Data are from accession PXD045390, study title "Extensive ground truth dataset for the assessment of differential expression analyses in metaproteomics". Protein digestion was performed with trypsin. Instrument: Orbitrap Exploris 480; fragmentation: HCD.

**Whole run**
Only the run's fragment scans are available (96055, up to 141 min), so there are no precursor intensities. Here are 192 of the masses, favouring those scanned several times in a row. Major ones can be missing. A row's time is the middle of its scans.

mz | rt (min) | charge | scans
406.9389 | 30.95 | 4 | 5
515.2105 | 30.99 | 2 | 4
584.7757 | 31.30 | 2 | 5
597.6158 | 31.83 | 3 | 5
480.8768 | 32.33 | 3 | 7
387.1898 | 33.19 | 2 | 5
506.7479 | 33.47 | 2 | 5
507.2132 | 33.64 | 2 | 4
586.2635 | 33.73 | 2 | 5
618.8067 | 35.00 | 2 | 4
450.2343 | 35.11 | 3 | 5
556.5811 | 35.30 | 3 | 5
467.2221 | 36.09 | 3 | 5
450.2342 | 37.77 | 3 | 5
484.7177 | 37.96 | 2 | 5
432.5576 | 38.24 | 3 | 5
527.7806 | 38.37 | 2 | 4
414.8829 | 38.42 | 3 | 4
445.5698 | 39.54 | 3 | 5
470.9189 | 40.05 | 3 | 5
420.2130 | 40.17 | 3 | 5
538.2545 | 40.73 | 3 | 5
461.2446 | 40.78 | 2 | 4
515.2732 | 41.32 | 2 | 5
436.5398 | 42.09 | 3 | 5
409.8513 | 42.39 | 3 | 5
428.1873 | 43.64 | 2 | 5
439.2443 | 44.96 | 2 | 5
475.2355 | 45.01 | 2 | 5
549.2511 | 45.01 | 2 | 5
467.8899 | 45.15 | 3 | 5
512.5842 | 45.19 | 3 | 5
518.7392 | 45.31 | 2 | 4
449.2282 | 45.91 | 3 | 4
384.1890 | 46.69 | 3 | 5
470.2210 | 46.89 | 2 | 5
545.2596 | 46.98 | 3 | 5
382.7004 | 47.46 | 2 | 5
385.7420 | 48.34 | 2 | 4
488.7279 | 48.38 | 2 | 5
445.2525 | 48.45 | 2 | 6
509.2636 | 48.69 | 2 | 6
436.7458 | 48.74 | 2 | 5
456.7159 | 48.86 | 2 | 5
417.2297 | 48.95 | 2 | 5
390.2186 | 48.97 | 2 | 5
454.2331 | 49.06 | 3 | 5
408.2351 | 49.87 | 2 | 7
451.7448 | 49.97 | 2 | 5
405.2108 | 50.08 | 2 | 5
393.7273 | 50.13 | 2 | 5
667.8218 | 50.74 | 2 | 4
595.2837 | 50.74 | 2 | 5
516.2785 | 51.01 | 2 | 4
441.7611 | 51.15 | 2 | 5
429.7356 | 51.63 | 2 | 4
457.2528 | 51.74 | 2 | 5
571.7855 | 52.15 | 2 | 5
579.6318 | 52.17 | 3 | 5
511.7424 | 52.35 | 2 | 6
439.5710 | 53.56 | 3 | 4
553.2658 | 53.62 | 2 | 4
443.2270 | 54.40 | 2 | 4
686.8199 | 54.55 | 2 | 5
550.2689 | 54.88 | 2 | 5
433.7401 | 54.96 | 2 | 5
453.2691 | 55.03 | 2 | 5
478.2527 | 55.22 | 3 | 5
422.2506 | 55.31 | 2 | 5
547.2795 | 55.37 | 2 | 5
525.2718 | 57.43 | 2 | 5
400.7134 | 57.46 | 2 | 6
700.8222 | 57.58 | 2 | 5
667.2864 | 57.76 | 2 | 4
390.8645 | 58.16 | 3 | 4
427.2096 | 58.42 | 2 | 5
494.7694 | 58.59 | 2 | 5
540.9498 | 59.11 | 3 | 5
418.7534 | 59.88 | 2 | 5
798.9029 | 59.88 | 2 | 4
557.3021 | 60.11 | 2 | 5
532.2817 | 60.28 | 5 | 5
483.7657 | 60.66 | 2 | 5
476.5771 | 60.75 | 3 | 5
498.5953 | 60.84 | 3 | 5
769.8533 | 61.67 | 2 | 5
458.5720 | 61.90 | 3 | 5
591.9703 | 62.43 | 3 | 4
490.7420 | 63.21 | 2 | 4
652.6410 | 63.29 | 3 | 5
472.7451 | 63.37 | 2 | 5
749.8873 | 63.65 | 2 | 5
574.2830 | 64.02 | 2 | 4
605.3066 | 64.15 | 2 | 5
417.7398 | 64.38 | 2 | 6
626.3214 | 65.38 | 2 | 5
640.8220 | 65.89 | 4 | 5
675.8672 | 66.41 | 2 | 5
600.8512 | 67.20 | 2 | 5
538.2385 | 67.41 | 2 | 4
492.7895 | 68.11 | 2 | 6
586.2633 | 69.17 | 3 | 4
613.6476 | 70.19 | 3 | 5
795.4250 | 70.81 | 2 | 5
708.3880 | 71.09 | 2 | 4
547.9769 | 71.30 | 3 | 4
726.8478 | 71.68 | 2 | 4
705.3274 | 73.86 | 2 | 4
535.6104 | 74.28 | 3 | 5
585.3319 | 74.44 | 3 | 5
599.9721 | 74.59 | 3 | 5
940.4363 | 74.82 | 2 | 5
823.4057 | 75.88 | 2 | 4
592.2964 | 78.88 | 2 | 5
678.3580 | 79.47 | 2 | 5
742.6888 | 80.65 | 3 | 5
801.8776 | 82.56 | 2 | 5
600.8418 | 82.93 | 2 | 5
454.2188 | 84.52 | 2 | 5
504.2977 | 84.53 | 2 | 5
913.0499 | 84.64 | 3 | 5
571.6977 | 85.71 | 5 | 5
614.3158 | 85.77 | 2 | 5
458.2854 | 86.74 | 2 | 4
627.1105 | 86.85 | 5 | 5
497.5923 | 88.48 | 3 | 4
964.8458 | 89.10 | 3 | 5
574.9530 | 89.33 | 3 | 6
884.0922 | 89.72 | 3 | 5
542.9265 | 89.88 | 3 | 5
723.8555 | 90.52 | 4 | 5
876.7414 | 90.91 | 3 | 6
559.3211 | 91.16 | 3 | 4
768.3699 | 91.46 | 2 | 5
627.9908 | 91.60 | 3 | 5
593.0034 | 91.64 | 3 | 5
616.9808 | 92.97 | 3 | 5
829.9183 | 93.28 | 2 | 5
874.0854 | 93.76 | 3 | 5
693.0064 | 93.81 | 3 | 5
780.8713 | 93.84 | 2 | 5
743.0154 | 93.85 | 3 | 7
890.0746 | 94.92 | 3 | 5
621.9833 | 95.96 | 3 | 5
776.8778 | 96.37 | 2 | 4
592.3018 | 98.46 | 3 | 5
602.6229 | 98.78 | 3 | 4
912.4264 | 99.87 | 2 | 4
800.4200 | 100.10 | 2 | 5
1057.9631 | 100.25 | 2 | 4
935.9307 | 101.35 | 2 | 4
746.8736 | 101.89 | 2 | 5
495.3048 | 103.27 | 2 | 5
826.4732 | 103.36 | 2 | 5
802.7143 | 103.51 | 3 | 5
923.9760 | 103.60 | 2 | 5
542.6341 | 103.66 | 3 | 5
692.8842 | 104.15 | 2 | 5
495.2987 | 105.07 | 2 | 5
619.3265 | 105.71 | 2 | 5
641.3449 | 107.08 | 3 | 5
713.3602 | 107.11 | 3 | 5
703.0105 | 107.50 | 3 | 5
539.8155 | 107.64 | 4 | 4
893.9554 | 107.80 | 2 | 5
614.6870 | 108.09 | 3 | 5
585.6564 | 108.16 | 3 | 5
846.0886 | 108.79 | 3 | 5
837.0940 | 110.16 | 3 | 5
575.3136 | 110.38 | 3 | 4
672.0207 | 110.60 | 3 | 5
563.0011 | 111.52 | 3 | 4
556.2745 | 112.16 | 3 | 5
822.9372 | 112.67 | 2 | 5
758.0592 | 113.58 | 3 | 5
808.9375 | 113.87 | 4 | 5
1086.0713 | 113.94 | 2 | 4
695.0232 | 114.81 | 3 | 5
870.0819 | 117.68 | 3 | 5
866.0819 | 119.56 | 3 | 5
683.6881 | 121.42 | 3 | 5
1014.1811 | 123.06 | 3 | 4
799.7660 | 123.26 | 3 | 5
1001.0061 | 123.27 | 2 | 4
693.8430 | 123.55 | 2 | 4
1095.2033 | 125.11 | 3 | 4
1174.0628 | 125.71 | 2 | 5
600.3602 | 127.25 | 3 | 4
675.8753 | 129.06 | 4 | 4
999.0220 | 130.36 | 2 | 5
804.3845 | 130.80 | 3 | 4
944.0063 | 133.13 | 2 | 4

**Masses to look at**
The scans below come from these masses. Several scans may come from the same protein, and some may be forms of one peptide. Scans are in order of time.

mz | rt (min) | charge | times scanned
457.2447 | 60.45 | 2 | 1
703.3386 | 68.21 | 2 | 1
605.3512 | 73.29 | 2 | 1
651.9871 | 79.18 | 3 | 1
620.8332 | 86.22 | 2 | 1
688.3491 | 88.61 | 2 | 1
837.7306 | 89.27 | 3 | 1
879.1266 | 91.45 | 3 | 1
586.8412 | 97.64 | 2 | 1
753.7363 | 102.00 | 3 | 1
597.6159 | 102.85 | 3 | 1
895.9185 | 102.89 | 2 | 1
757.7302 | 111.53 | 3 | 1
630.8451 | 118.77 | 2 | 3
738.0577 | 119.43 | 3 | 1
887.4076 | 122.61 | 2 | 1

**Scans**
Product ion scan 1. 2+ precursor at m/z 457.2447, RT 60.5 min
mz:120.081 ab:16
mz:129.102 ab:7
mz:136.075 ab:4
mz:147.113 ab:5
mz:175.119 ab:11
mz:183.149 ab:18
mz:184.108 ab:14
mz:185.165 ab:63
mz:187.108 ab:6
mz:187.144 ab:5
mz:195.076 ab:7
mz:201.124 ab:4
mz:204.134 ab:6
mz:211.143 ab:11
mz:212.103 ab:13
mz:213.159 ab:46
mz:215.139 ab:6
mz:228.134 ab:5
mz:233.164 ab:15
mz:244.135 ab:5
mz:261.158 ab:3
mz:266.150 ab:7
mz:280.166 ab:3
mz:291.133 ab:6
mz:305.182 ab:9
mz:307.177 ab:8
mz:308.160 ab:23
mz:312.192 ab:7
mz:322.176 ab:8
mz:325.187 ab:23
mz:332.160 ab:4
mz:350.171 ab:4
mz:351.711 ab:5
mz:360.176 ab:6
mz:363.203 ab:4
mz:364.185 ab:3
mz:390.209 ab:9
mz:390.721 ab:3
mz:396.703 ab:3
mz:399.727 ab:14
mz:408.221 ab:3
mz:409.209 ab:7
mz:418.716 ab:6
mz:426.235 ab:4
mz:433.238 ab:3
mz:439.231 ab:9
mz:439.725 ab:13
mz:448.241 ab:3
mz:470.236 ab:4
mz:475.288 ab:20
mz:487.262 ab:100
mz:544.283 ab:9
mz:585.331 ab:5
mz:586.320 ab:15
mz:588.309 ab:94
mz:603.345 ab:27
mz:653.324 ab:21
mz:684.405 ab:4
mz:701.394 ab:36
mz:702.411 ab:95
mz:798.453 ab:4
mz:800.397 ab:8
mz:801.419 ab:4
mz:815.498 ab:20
Peak assignments: 120.08 (imm(F)), 129.10 (y1-H2O), 136.08 (imm(Y)), 147.11 (y1), 187.11 (y2-NH3), 204.13 (y2), 233.16 (a2), 261.16 (b2), 305.18 (y3), 433.24 (y5), 448.24 (p-H2O^2+), 653.32 (y7), 800.40 (y8)
Peptide call: LFGYAGTGK (prob. 90%)
From: DNA helicase (RL3224, Q1MEB5, Rhizobium johnstonii)
Probably co-isolated: VLVQGLTGK (2+, m/z 457.79): 213.16 (b2), 475.29 (y5), 603.35 (y6), 702.41 (y7), 815.50 (y8)

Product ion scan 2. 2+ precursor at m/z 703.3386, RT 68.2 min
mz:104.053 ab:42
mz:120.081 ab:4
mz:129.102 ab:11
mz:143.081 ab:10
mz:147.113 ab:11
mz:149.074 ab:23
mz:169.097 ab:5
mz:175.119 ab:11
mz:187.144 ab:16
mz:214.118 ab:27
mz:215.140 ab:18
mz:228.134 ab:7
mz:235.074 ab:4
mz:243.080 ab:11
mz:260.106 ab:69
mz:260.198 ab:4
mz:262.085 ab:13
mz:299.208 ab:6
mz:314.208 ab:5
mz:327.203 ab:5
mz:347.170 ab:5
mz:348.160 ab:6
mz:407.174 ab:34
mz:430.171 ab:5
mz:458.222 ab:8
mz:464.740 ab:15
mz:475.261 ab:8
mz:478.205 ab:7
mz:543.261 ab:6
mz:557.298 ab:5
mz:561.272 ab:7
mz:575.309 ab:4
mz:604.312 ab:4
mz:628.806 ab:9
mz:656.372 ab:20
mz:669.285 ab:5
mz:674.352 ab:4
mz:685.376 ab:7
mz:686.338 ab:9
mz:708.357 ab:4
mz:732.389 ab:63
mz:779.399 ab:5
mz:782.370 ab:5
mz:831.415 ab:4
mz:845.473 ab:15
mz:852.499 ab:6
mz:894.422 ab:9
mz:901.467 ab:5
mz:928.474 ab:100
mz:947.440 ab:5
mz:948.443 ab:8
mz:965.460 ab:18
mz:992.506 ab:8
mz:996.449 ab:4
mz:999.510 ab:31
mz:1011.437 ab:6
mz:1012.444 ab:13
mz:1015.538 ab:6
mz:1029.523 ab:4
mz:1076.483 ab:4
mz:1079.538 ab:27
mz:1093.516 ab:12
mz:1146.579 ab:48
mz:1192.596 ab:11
Peak assignments: 104.05 (imm(M)), 120.08 (imm(F)), 129.10 (y1-H2O), 147.11 (y1), 169.10 (internal AP), 243.08 (b2-NH3), 260.11 (b2), 260.20 (y2), 314.21 (y3-NH3), 347.17 (internal QFA), 407.17 (b3), 464.74 (y8^2+), 557.30 (y5-H2O), 575.31 (y5), 669.29 (internal PQQDEA), 686.34 (y6-NH3), 831.42 (y7), 928.47 (y8), 999.51 (y9), 1146.58 (y10)
Peptide call: MQFAPQQDEALK (prob. 99%)
From: DNA helicase (RL3224, Q1MEB5, Rhizobium johnstonii)
Probably co-isolated: AAALSM(ox)IPTSTGAAK (2+, m/z 703.37): 143.08 (b2), 214.12 (b3), 327.20 (b4), 561.27 (b6), 674.35 (b7), 732.39 (y8), 845.47 (y9), 992.51 (y10), 1079.54 (y11)

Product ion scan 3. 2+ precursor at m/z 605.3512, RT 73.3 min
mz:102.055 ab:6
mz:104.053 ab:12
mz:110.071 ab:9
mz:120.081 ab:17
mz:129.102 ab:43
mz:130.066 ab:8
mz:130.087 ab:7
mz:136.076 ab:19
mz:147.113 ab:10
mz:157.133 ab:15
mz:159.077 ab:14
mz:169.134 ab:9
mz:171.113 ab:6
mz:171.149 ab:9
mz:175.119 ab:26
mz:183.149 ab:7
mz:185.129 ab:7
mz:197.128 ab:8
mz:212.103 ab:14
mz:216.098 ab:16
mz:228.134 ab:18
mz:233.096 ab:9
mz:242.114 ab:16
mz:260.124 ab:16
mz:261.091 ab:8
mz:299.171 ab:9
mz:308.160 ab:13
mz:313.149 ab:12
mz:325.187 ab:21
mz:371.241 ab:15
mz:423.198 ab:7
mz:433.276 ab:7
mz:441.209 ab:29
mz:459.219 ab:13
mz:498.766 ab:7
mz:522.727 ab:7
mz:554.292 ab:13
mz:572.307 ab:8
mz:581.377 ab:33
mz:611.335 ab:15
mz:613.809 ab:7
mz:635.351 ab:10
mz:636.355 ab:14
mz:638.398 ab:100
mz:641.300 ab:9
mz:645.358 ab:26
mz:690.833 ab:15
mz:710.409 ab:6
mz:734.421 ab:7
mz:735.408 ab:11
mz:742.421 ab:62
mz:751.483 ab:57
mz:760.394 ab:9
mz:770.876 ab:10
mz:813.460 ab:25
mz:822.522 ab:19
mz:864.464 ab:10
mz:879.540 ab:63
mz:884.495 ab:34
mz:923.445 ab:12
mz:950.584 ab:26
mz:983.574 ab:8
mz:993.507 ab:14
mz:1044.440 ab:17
Peak assignments: 157.13 (internal AI-CO), 159.08 (b2), 169.13 (internal PV-CO), 171.11 (internal IG), 175.12 (y1), 185.13 (internal AI), 197.13 (internal PV), 242.11 (b3-H2O), 260.12 (b3), 299.17 (internal GAIG), 313.15 (b4-H2O), 371.24 (y3), 441.21 (b6-H2O), 459.22 (b6), 554.29 (b7-H2O), 572.31 (b7), 581.38 (y5), 638.40 (y6), 751.48 (y7), 822.52 (y8), 879.54 (y9), 950.58 (y10)
Peptide call: TGTAGAIGPLPVR (prob. 99%)
From: ROK family transcriptional regulator (RL0488, Q1MM21, Rhizobium johnstonii)

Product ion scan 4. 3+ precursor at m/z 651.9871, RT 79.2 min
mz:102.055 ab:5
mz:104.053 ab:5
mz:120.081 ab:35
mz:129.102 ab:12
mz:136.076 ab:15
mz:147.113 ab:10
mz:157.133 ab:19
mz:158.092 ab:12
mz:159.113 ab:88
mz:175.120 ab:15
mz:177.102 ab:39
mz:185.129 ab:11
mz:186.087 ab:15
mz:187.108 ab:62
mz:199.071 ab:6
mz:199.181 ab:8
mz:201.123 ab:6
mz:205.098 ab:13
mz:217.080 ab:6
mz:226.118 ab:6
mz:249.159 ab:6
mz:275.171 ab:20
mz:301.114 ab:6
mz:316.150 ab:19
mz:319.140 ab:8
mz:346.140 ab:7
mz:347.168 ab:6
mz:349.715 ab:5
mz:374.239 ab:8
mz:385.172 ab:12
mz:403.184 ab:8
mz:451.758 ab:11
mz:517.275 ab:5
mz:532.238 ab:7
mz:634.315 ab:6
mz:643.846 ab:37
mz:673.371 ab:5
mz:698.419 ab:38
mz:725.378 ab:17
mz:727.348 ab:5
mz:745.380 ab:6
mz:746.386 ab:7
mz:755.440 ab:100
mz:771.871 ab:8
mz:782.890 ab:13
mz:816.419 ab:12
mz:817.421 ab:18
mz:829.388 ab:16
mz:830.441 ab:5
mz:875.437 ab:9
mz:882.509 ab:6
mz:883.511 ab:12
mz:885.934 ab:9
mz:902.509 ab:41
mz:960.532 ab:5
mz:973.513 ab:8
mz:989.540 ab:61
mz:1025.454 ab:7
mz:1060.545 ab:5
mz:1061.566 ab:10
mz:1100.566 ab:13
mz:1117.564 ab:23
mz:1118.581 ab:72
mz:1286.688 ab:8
Peak assignments: 120.08 (imm(F)), 136.08 (imm(Y)), 158.09 (y1-NH3), 175.12 (y1), 177.10 (a2), 205.10 (b2), 301.11 (internal NAD), 319.14 (b3), 643.85 (y11^2+), 725.38 (y12^2+), 782.89 (y13^2+), 875.44 (y15^2+), 960.53 (y8), 1061.57 (y9), 1286.69 (y11)
Peptide call: GFNADYPQTGDKLVC(cam)LR (prob. 99%)
From: DNA helicase (RL3224, Q1MEB5, Rhizobium johnstonii)
Probably co-isolated: SVESFGPNLVGAK (2+, m/z 652.84): 147.11 (y1), 187.11 (b2), 275.17 (y3), 316.15 (b3), 374.24 (y4), 403.18 (b4), 698.42 (y7), 755.44 (y8), 902.51 (y9), 989.54 (y10), 1118.58 (y11)

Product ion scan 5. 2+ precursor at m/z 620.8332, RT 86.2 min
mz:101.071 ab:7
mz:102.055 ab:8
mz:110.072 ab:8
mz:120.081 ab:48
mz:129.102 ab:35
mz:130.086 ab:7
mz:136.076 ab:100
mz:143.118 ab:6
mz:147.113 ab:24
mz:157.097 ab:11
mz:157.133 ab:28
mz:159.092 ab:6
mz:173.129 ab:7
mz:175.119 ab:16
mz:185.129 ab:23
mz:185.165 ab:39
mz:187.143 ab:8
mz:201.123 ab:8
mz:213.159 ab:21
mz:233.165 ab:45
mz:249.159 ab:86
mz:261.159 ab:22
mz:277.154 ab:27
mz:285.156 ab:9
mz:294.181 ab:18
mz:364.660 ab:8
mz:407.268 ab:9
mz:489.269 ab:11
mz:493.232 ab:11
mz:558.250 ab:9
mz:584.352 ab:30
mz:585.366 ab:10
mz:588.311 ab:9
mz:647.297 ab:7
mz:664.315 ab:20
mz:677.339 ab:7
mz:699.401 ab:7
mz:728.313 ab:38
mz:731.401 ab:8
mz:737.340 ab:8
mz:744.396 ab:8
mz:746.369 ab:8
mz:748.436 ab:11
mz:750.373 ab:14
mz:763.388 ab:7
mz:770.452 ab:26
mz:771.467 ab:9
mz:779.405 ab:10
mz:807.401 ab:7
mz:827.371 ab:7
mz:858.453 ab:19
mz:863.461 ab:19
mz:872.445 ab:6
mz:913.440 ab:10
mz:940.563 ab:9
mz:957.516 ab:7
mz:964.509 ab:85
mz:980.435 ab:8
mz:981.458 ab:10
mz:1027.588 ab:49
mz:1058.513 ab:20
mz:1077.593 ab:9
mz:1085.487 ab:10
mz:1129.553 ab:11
Peak assignments: 101.07 (imm(Q)), 120.08 (imm(F)), 129.10 (y1-H2O), 130.09 (y1-NH3), 136.08 (imm(Y)), 147.11 (y1), 249.16 (a2), 277.15 (b2), 294.18 (y2), 407.27 (y3), 493.23 (b4), 748.44 (y6), 863.46 (y7), 964.51 (y8), 1077.59 (y9)
Peptide call: YLTDQNVLFK (prob. 99%)
From: ROK family transcriptional regulator (RL0488, Q1MM21, Rhizobium johnstonii)

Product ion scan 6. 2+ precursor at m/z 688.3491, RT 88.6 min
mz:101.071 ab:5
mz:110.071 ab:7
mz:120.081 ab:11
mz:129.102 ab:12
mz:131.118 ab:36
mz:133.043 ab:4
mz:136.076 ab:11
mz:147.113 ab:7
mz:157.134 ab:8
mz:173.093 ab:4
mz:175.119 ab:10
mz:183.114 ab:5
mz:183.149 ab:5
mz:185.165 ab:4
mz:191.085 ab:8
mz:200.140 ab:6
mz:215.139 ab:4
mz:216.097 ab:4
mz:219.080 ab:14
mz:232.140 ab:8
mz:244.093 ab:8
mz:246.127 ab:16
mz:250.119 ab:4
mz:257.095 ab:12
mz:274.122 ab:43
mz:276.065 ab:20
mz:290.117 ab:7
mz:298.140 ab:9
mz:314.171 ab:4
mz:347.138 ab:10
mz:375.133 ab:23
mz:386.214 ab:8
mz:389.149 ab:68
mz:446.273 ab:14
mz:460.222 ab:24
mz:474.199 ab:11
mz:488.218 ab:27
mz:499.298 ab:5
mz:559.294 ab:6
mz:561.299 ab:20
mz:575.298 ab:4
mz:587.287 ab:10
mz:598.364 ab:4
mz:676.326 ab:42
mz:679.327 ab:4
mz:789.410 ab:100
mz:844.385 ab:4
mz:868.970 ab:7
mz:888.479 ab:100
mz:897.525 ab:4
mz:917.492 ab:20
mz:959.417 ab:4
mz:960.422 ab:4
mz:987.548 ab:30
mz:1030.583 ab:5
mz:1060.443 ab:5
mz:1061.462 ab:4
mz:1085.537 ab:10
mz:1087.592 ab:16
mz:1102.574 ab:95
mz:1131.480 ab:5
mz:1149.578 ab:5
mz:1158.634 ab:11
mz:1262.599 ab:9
Peak assignments: 133.04 (imm(C(cam))), 175.12 (y1), 215.14 (internal TI), 232.14 (y2), 246.13 (a2), 274.12 (b2), 276.07 (internal C(cam)D), 314.17 (internal DVV), 375.13 (internal C(cam)DV), 389.15 (b3), 446.27 (y4), 474.20 (internal C(cam)DVV), 488.22 (b4), 559.29 (a5), 561.30 (y5), 587.29 (b5), 676.33 (y6), 789.41 (y7), 888.48 (y8), 987.55 (y9), 1102.57 (y10), 1262.60 (y11)
Peptide call: LC(cam)DVVLDDTIGR (prob. 99%)
From: UPF0262 protein RL0614 (RL0614, Q1MLP5, Rhizobium johnstonii) (or a close relative)
Probably co-isolated: M(ox)AAGLGADVSILDK (2+, m/z 688.86): 147.11 (y1), 219.08 (b2), 290.12 (b3), 347.14 (b4), 460.22 (b5), 917.49 (y9), 1030.58 (y10), 1087.59 (y11), 1158.63 (y12)

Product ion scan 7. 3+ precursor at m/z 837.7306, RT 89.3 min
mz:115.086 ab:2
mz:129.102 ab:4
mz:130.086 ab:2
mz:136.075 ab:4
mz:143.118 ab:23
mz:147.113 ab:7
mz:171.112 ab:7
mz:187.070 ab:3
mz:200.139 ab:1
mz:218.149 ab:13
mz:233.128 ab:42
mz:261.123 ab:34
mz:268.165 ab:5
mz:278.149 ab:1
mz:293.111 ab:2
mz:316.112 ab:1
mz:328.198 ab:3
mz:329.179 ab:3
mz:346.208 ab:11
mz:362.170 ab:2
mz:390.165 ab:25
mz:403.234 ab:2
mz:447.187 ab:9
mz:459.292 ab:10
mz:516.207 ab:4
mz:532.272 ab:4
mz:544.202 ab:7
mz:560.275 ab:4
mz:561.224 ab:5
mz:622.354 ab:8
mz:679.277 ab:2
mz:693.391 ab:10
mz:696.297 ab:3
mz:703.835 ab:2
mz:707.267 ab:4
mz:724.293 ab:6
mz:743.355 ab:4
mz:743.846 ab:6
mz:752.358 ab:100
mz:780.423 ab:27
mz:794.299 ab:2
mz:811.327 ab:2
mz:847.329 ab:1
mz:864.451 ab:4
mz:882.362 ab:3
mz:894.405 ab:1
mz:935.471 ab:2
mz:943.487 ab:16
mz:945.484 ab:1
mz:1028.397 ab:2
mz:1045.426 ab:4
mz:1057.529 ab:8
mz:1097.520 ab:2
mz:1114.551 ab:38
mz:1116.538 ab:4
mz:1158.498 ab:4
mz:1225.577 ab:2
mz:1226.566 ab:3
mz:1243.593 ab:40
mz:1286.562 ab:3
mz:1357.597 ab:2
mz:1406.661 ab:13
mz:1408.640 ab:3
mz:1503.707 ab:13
Peak assignments: 187.07 (b2), 316.11 (b3), 864.45 (y7), 935.47 (y8), 1357.60 (b13-H2O)
Peptide call: GEEAVEDEETGKTSIAPMFSINR as its M+1 isotope (prob. 30%); C(cam)TGASPSEFRAGC(cam)EEKVNDVAVK (prob. 15%); other (prob. 55%)
From: DNA helicase (RL3224, Q1MEB5, Rhizobium johnstonii), if the peptide is right

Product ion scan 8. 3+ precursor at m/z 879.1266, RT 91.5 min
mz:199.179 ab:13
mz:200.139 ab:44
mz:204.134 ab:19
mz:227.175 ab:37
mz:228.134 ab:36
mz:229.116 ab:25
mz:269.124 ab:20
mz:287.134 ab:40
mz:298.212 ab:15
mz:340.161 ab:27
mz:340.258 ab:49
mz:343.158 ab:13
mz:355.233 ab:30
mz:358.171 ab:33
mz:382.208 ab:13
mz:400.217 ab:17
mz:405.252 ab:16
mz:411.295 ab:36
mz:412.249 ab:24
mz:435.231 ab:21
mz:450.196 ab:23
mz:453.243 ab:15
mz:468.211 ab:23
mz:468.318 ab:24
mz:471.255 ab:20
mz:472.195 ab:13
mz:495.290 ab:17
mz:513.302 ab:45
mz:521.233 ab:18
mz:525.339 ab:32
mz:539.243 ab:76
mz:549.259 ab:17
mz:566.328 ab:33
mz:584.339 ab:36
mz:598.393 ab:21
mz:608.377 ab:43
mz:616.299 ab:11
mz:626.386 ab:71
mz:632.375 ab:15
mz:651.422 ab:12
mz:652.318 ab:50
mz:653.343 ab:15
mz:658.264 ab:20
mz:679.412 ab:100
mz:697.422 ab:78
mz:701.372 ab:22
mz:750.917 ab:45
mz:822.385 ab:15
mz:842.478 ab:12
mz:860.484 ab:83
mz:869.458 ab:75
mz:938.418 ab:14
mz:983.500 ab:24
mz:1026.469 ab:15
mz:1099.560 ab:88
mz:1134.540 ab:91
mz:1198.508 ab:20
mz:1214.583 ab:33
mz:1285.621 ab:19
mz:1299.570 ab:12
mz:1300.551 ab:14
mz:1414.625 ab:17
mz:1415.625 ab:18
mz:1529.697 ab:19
Peak assignments: 435.23 (y9^2+), 616.30 (b12^2+), 701.37 (y7), 750.92 (y15^2+), 869.46 (y9), 938.42 (b9), 983.50 (y10), 1134.54 (b11)
Peptide call: STLDGPEHTPVPPPILNPAGGANQVR as its M+1 isotope (prob. 40%); SSLEGPEHTPVPPPILNPAGGANQVR as its M+1 isotope (prob. 20%); other (prob. 40%)
From: ROK family transcriptional regulator (RL0488, Q1MM21, Rhizobium johnstonii), if the peptide is right

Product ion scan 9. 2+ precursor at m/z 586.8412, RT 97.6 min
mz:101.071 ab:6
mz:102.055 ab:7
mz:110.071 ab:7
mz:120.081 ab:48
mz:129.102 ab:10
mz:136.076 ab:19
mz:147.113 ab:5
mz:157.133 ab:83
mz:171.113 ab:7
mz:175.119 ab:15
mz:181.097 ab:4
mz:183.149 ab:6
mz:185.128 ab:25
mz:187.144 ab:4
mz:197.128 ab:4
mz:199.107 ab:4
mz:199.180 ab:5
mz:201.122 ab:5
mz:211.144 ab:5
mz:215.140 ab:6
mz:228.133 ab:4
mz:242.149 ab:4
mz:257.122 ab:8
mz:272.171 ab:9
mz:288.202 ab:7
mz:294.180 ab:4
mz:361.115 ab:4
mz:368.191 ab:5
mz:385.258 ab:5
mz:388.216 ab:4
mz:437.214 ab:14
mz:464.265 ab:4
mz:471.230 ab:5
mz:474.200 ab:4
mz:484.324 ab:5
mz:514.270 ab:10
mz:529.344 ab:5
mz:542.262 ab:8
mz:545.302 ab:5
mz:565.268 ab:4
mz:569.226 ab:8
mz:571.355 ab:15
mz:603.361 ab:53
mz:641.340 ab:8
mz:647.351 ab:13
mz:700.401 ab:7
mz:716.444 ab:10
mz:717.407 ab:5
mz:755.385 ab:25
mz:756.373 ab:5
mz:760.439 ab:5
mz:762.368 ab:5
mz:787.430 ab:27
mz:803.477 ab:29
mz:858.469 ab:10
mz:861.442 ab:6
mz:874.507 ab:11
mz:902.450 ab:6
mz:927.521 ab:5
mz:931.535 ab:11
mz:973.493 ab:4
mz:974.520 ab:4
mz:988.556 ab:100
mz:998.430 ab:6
Peak assignments: 120.08 (imm(F)), 157.13 (a2), 171.11 (internal IG), 175.12 (y1), 183.15 (internal LP-CO), 185.13 (b2), 201.12 (internal SL), 211.14 (internal LP), 228.13 (internal IGG), 242.15 (b3), 603.36 (y5), 716.44 (y6), 803.48 (y7), 874.51 (y8), 927.52 (b10), 931.54 (y9), 988.56 (y10)
Peptide call: AIGGASLPIFAR (prob. 99%)
From: ROK family transcriptional regulator (RL0488, Q1MM21, Rhizobium johnstonii)
Probably co-isolated: HFLSGVNFASESVIPR (3+, m/z 587.31): 272.17 (y2), 385.26 (y3), 484.32 (y4), 571.36 (y5), 641.34 (b6), 700.40 (y6), 755.39 (b7), 787.43 (y7), 858.47 (y8), 902.45 (b8), 973.49 (b9)

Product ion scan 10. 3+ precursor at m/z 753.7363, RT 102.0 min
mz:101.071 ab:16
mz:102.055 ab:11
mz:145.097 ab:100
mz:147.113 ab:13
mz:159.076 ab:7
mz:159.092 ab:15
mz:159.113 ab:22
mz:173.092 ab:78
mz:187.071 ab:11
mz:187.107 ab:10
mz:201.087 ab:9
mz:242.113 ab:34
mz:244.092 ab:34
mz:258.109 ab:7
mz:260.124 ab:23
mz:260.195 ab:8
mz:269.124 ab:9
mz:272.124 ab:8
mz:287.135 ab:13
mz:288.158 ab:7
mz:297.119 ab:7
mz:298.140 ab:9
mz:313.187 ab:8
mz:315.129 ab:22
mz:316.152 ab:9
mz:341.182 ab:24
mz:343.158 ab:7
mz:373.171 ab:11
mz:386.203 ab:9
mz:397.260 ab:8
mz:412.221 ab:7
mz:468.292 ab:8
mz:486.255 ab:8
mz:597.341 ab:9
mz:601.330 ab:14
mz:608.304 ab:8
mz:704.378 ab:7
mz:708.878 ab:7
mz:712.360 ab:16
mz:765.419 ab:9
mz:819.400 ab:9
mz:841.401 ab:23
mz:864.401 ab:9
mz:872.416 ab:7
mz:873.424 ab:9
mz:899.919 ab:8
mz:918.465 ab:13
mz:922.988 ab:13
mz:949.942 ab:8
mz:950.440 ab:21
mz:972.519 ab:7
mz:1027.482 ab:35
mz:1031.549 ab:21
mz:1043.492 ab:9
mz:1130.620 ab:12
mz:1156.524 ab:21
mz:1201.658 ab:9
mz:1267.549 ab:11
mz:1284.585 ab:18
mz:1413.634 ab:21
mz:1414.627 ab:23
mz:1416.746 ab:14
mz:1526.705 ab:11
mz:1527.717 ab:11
Peak assignments: nothing assigned
Peptide call: no peptide assigned
A peptide near this m/z would explain some peaks: TASVTAAELEQEWEDEAHLK (3+, m/z 753.02): 147.11 (y1), 173.09 (b2), 260.12 (b3), 260.20 (y2), 468.29 (y4), 712.36 (y6), 841.40 (y7), 1027.48 (y8), 1156.52 (y9), 1284.59 (y10), 1413.63 (y11), 1526.71 (y12)

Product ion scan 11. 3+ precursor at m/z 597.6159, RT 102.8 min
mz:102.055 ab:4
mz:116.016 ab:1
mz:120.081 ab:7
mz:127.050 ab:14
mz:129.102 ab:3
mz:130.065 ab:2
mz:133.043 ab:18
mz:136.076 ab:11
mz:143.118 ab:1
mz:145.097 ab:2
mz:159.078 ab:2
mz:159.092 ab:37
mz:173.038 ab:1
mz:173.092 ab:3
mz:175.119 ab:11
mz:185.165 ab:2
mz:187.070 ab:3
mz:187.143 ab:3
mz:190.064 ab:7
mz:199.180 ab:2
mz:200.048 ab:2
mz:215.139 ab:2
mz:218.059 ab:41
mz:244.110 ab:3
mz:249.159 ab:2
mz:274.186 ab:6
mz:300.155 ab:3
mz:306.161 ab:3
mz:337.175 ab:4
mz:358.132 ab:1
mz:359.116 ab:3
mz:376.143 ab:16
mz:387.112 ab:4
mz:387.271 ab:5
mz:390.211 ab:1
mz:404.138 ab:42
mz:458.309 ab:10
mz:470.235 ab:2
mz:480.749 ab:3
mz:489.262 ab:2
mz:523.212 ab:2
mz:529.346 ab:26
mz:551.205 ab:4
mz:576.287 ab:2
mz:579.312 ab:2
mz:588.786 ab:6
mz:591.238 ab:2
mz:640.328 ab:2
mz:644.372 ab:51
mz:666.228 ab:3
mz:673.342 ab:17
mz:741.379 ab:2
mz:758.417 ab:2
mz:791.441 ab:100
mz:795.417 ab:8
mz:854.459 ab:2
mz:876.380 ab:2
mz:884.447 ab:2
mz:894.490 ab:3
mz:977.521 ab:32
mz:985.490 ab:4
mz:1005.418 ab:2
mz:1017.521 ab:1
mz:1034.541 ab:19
Peak assignments: 102.06 (imm(E)), 120.08 (imm(F)), 159.09 (imm(W)), 175.12 (y1), 337.18 (y5^2+), 390.21 (y3), 576.29 (y4), 591.24 (b5), 673.34 (y5), 876.38 (b8), 1005.42 (b9)
Peptide call: QAFEDVEGEIPWNTR (prob. 90%)
From: DNA helicase (RL3224, Q1MEB5, Rhizobium johnstonii)
Probably co-isolated: C(cam)GWFDAALVR (2+, m/z 597.79): 218.06 (b2), 274.19 (y2), 387.27 (y3), 404.14 (b3), 458.31 (y4), 529.35 (y5), 551.21 (b4), 644.37 (y6), 791.44 (y7), 977.52 (y8), 1034.54 (y9)

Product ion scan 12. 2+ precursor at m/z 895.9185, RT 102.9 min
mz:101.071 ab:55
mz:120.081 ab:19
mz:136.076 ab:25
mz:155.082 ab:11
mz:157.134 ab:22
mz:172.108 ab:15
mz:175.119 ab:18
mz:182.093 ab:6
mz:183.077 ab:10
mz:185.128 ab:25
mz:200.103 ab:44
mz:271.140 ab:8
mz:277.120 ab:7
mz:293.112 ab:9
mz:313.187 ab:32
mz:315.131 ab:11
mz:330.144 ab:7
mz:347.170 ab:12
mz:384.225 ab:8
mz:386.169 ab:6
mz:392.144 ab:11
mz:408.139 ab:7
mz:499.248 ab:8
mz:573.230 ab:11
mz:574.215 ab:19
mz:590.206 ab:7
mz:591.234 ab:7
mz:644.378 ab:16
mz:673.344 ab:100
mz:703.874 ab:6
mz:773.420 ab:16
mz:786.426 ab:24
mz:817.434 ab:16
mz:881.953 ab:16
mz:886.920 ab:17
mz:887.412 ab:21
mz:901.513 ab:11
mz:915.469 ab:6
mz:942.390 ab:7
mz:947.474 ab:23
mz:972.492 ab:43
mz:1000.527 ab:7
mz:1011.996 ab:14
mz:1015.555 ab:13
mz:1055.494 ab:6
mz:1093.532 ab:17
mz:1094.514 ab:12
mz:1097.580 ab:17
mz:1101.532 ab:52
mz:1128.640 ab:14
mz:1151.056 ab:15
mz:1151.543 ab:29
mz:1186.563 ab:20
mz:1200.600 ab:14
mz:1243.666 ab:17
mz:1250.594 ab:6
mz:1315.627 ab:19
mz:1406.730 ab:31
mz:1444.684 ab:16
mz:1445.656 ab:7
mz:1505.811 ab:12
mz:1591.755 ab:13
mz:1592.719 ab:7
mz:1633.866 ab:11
Peak assignments: 101.07 (a1), 120.08 (imm(F)), 172.11 (a2), 175.12 (y1), 182.09 (b2-H2O), 183.08 (b2-NH3), 200.10 (b2), 277.12 (internal FE), 330.14 (b3-NH3), 347.17 (b3), 392.14 (internal FED), 573.23 (b5-H2O), 574.22 (b5-NH3), 673.34 (y5), 786.43 (y6), 886.92 (p-H2O^2+), 887.41 (p-NH3^2+), 915.47 (y7), 972.49 (y8), 1101.53 (y9), 1200.60 (y10), 1315.63 (y11)
Peptide call: QAFEDVEGEIPWNTR (prob. 99%)
From: DNA helicase (RL3224, Q1MEB5, Rhizobium johnstonii)
Probably co-isolated: IAQADYEMEGAVYDLNKEGAEIVR (3+, m/z 895.44): 185.13 (b2), 313.19 (b3), 384.23 (b4), 499.25 (b5), 773.42 (y7), 901.51 (y8), 1015.56 (y9), 1128.64 (y10), 1243.67 (y11), 1406.73 (y12)

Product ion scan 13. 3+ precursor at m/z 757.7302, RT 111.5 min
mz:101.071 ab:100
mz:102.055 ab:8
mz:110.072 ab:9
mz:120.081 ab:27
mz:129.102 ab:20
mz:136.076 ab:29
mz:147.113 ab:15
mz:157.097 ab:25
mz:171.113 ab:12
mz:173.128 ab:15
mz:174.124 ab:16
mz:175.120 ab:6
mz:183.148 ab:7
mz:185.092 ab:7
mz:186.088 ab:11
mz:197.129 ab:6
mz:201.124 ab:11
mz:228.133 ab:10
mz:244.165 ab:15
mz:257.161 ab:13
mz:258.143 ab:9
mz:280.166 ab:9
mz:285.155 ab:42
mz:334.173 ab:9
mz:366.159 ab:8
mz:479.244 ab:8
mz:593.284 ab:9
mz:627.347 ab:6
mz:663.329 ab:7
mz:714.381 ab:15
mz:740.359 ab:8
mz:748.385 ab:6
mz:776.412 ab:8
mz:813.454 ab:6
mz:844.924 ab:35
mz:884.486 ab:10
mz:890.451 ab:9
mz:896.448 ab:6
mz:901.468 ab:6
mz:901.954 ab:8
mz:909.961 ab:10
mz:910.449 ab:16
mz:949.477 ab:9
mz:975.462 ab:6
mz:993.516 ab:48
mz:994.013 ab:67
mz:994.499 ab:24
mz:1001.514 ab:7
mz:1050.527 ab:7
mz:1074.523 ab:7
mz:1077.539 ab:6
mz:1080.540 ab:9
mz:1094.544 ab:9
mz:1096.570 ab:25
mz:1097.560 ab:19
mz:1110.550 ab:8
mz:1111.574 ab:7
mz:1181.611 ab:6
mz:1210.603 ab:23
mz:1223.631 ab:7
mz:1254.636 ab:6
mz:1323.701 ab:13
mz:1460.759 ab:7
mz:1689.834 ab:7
Peak assignments: 101.07 (imm(Q)), 110.07 (imm(H)), 120.08 (imm(F)), 129.10 (a2), 136.08 (imm(Y)), 147.11 (y1), 157.10 (b2), 171.11 (internal AV), 173.13 (internal SI-CO), 185.09 (internal PS), 186.09 (internal GQ), 201.12 (internal SI), 228.13 (internal IN), 257.16 (a3), 285.16 (b3), 334.17 (internal AVY), 366.16 (internal PMH), 479.24 (internal IPMH), 593.28 (internal PMHIN), 663.33 (internal PSIPMH), 714.38 (y6), 813.45 (y7), 844.92 (y15^2+), 884.49 (y8), 901.47 (y16^2+), 993.52 (y18^2+), 994.01 (y18^2+ iso1), 1077.54 (y20-NH3^2+), 1096.57 (y10), 1210.60 (y11), 1254.64 (b12-NH3), 1323.70 (y12), 1460.76 (y13)
Peptide call: VGQPSIPMHINPDAVYSFGLK as its M+1 isotope (prob. 95%); VGQPSIPMHLNPDAVYSFGLK as its M+1 isotope (prob. 5%)
From: ROK family transcriptional regulator (RL0488, Q1MM21, Rhizobium johnstonii)

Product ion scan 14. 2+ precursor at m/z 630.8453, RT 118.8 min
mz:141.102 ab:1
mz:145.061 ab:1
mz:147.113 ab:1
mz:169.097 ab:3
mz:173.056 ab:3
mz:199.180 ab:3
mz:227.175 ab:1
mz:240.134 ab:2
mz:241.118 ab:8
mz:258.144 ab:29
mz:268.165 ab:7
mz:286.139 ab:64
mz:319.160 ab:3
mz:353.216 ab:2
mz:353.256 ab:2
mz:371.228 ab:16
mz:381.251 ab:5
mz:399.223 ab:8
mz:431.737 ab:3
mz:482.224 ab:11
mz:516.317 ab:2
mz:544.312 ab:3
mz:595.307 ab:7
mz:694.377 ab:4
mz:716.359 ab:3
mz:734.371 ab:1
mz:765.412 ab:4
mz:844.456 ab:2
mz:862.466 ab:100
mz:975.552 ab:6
Peak assignments: nothing assigned
Peptide call: unidentified

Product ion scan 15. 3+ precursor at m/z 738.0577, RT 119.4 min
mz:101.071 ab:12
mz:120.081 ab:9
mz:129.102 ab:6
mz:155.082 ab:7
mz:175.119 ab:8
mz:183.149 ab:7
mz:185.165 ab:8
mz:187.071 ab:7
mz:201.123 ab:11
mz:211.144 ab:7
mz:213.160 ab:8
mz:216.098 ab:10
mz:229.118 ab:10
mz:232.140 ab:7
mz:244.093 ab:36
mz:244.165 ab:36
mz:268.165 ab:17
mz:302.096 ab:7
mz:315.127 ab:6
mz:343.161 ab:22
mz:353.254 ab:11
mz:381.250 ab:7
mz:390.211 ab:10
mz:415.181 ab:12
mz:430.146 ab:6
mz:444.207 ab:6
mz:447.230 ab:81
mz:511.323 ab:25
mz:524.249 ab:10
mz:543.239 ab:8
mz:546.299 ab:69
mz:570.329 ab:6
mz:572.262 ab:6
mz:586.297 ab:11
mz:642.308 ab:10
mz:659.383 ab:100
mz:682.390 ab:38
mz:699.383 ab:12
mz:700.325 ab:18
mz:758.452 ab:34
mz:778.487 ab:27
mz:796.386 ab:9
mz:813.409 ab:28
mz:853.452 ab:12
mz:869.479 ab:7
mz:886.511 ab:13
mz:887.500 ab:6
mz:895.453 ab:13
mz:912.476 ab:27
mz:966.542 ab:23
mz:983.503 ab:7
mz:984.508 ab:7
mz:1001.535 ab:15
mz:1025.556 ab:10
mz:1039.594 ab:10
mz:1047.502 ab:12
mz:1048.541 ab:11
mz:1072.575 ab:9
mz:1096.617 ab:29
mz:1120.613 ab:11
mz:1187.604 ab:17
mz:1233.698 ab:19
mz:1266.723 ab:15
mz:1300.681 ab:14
Peak assignments: 101.07 (imm(Q)), 175.12 (y1), 185.17 (internal LV-CO), 187.07 (internal DA), 201.12 (internal VT), 213.16 (internal LV), 216.10 (a2), 229.12 (internal EV), 244.09 (b2), 302.10 (internal DAD), 315.13 (internal ADQ), 343.16 (b3), 390.21 (y3), 415.18 (internal LDAD), 444.21 (b4), 447.23 (y4), 546.30 (y5), 572.26 (b5), 659.38 (y6), 700.33 (b6), 758.45 (y7), 796.39 (b7-NH3), 813.41 (b7), 869.48 (y8-NH3), 886.51 (y8), 895.45 (b8-NH3), 912.48 (b8), 984.51 (y9-NH3), 1001.54 (y9), 1025.56 (b9), 1072.58 (y10), 1187.60 (y11), 1300.68 (y12)
Peptide call: NEVTQQLVLDADQVLVGTNR (prob. 99%)
From: DNA helicase (RL3224, Q1MEB5, Rhizobium johnstonii)
Probably co-isolated: LPGLGGGFPGLPGLPK (2+, m/z 738.93): 211.14 (b2), 244.17 (y2), 268.17 (b3), 381.25 (b4), 511.32 (y5), 699.38 (b8), 853.45 (b10), 966.54 (b11), 1039.59 (y11), 1096.62 (y12), 1120.61 (b13), 1233.70 (b14), 1266.72 (y14)

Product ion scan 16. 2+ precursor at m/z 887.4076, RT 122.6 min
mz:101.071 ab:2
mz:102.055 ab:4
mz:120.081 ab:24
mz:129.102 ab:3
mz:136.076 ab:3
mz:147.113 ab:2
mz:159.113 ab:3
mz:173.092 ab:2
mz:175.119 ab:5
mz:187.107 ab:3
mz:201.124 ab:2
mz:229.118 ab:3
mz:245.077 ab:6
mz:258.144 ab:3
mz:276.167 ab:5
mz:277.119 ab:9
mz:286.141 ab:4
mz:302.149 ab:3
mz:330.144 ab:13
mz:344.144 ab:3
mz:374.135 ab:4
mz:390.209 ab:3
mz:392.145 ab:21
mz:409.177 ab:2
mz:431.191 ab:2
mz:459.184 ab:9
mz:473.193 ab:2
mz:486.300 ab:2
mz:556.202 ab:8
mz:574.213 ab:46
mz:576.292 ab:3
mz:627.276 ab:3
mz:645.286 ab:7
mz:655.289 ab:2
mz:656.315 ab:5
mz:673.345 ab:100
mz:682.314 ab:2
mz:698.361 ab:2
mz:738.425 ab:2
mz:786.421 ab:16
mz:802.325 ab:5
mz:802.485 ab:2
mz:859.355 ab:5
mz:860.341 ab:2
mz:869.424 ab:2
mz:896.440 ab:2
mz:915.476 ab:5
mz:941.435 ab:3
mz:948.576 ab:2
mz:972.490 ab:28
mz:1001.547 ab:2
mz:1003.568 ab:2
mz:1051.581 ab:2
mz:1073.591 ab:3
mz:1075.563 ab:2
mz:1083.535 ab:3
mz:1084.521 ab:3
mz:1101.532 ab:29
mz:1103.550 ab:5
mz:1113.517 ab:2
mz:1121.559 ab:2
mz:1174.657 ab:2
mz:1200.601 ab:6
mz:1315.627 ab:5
Against scan 12, this peptide measures about 17.02 Da lighter. Recurring here: that scan's y1, y5, y6, y7, y8, y9, y10 and y11. Shifted by that mass: scan 12's b3 to 330.14.
Peak assignments: 101.07 (imm(Q)), 102.06 (imm(E)), 120.08 (imm(F)), 175.12 (y1), 201.12 (internal VE-CO), 229.12 (internal VE), 245.08 (internal ED), 276.17 (y2), 277.12 (internal FE), 286.14 (internal VEG), 302.15 (a3), 330.14 (b3), 344.14 (internal EDV), 374.14 (internal FED-H2O), 390.21 (y3), 392.15 (internal FED), 431.19 (a4), 459.18 (b4), 556.20 (b5-H2O), 574.21 (b5), 576.29 (y4), 656.32 (y5-NH3), 673.35 (y5), 786.42 (y6), 802.33 (b7), 859.36 (b8), 915.48 (y7), 972.49 (y8), 1083.54 (y9-H2O), 1101.53 (y9), 1200.60 (y10), 1315.63 (y11)
Peptide call: (pyro)-QAFEDVEGEIPWNTR (prob. 99%)
From: DNA helicase (RL3224, Q1MEB5, Rhizobium johnstonii)

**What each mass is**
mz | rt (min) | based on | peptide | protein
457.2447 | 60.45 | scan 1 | LFGYAGTGK | DNA helicase (Q1MEB5)
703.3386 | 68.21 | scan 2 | MQFAPQQDEALK | DNA helicase (Q1MEB5)
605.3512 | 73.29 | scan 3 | TGTAGAIGPLPVR | ROK family transcriptional regulator (Q1MM21)
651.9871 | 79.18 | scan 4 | GFNADYPQTGDKLVC(cam)LR | DNA helicase (Q1MEB5)
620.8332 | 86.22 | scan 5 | YLTDQNVLFK | ROK family transcriptional regulator (Q1MM21)
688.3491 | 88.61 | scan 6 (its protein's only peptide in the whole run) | LC(cam)DVVLDDTIGR | RL0614 (or a close relative) (rests on one peptide)
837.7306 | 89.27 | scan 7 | GEEAVEDEETGKTSIAPMFSINR as its M+1 isotope (only a guess) | DNA helicase (Q1MEB5), if the peptide is right
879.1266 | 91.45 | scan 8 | STLDGPEHTPVPPPILNPAGGANQVR as its M+1 isotope (only a guess) | ROK family transcriptional regulator (Q1MM21), if the peptide is right
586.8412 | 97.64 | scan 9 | AIGGASLPIFAR | ROK family transcriptional regulator (Q1MM21)
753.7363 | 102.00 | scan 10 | not assigned | -
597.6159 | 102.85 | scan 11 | QAFEDVEGEIPWNTR | DNA helicase (Q1MEB5)
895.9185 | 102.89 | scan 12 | QAFEDVEGEIPWNTR | DNA helicase (Q1MEB5)
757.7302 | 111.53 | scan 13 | VGQPSIPMHINPDAVYSFGLK as its M+1 isotope | ROK family transcriptional regulator (Q1MM21)
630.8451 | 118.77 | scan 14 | not assigned | -
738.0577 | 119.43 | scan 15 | NEVTQQLVLDADQVLVGTNR | DNA helicase (Q1MEB5)
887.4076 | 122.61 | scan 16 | (pyro)-QAFEDVEGEIPWNTR | DNA helicase (Q1MEB5)

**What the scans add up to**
- Scans 1, 2, 4, 11, 12, 15 and 16: 5 peptides of DNA helicase (RL3224, Q1MEB5, Rhizobium johnstonii). These scans cover residues 1-12, 28-36, 205-224, 238-254 and 304-318 of its 375 residues. Scan 7 may belong here too.
- Scans 3, 5, 9 and 13: 4 peptides of ROK family transcriptional regulator (RL0488, Q1MM21, Rhizobium johnstonii). These scans cover residues 85-105, 255-267 and 386-407 of its 415 residues. Scan 8 may belong here too.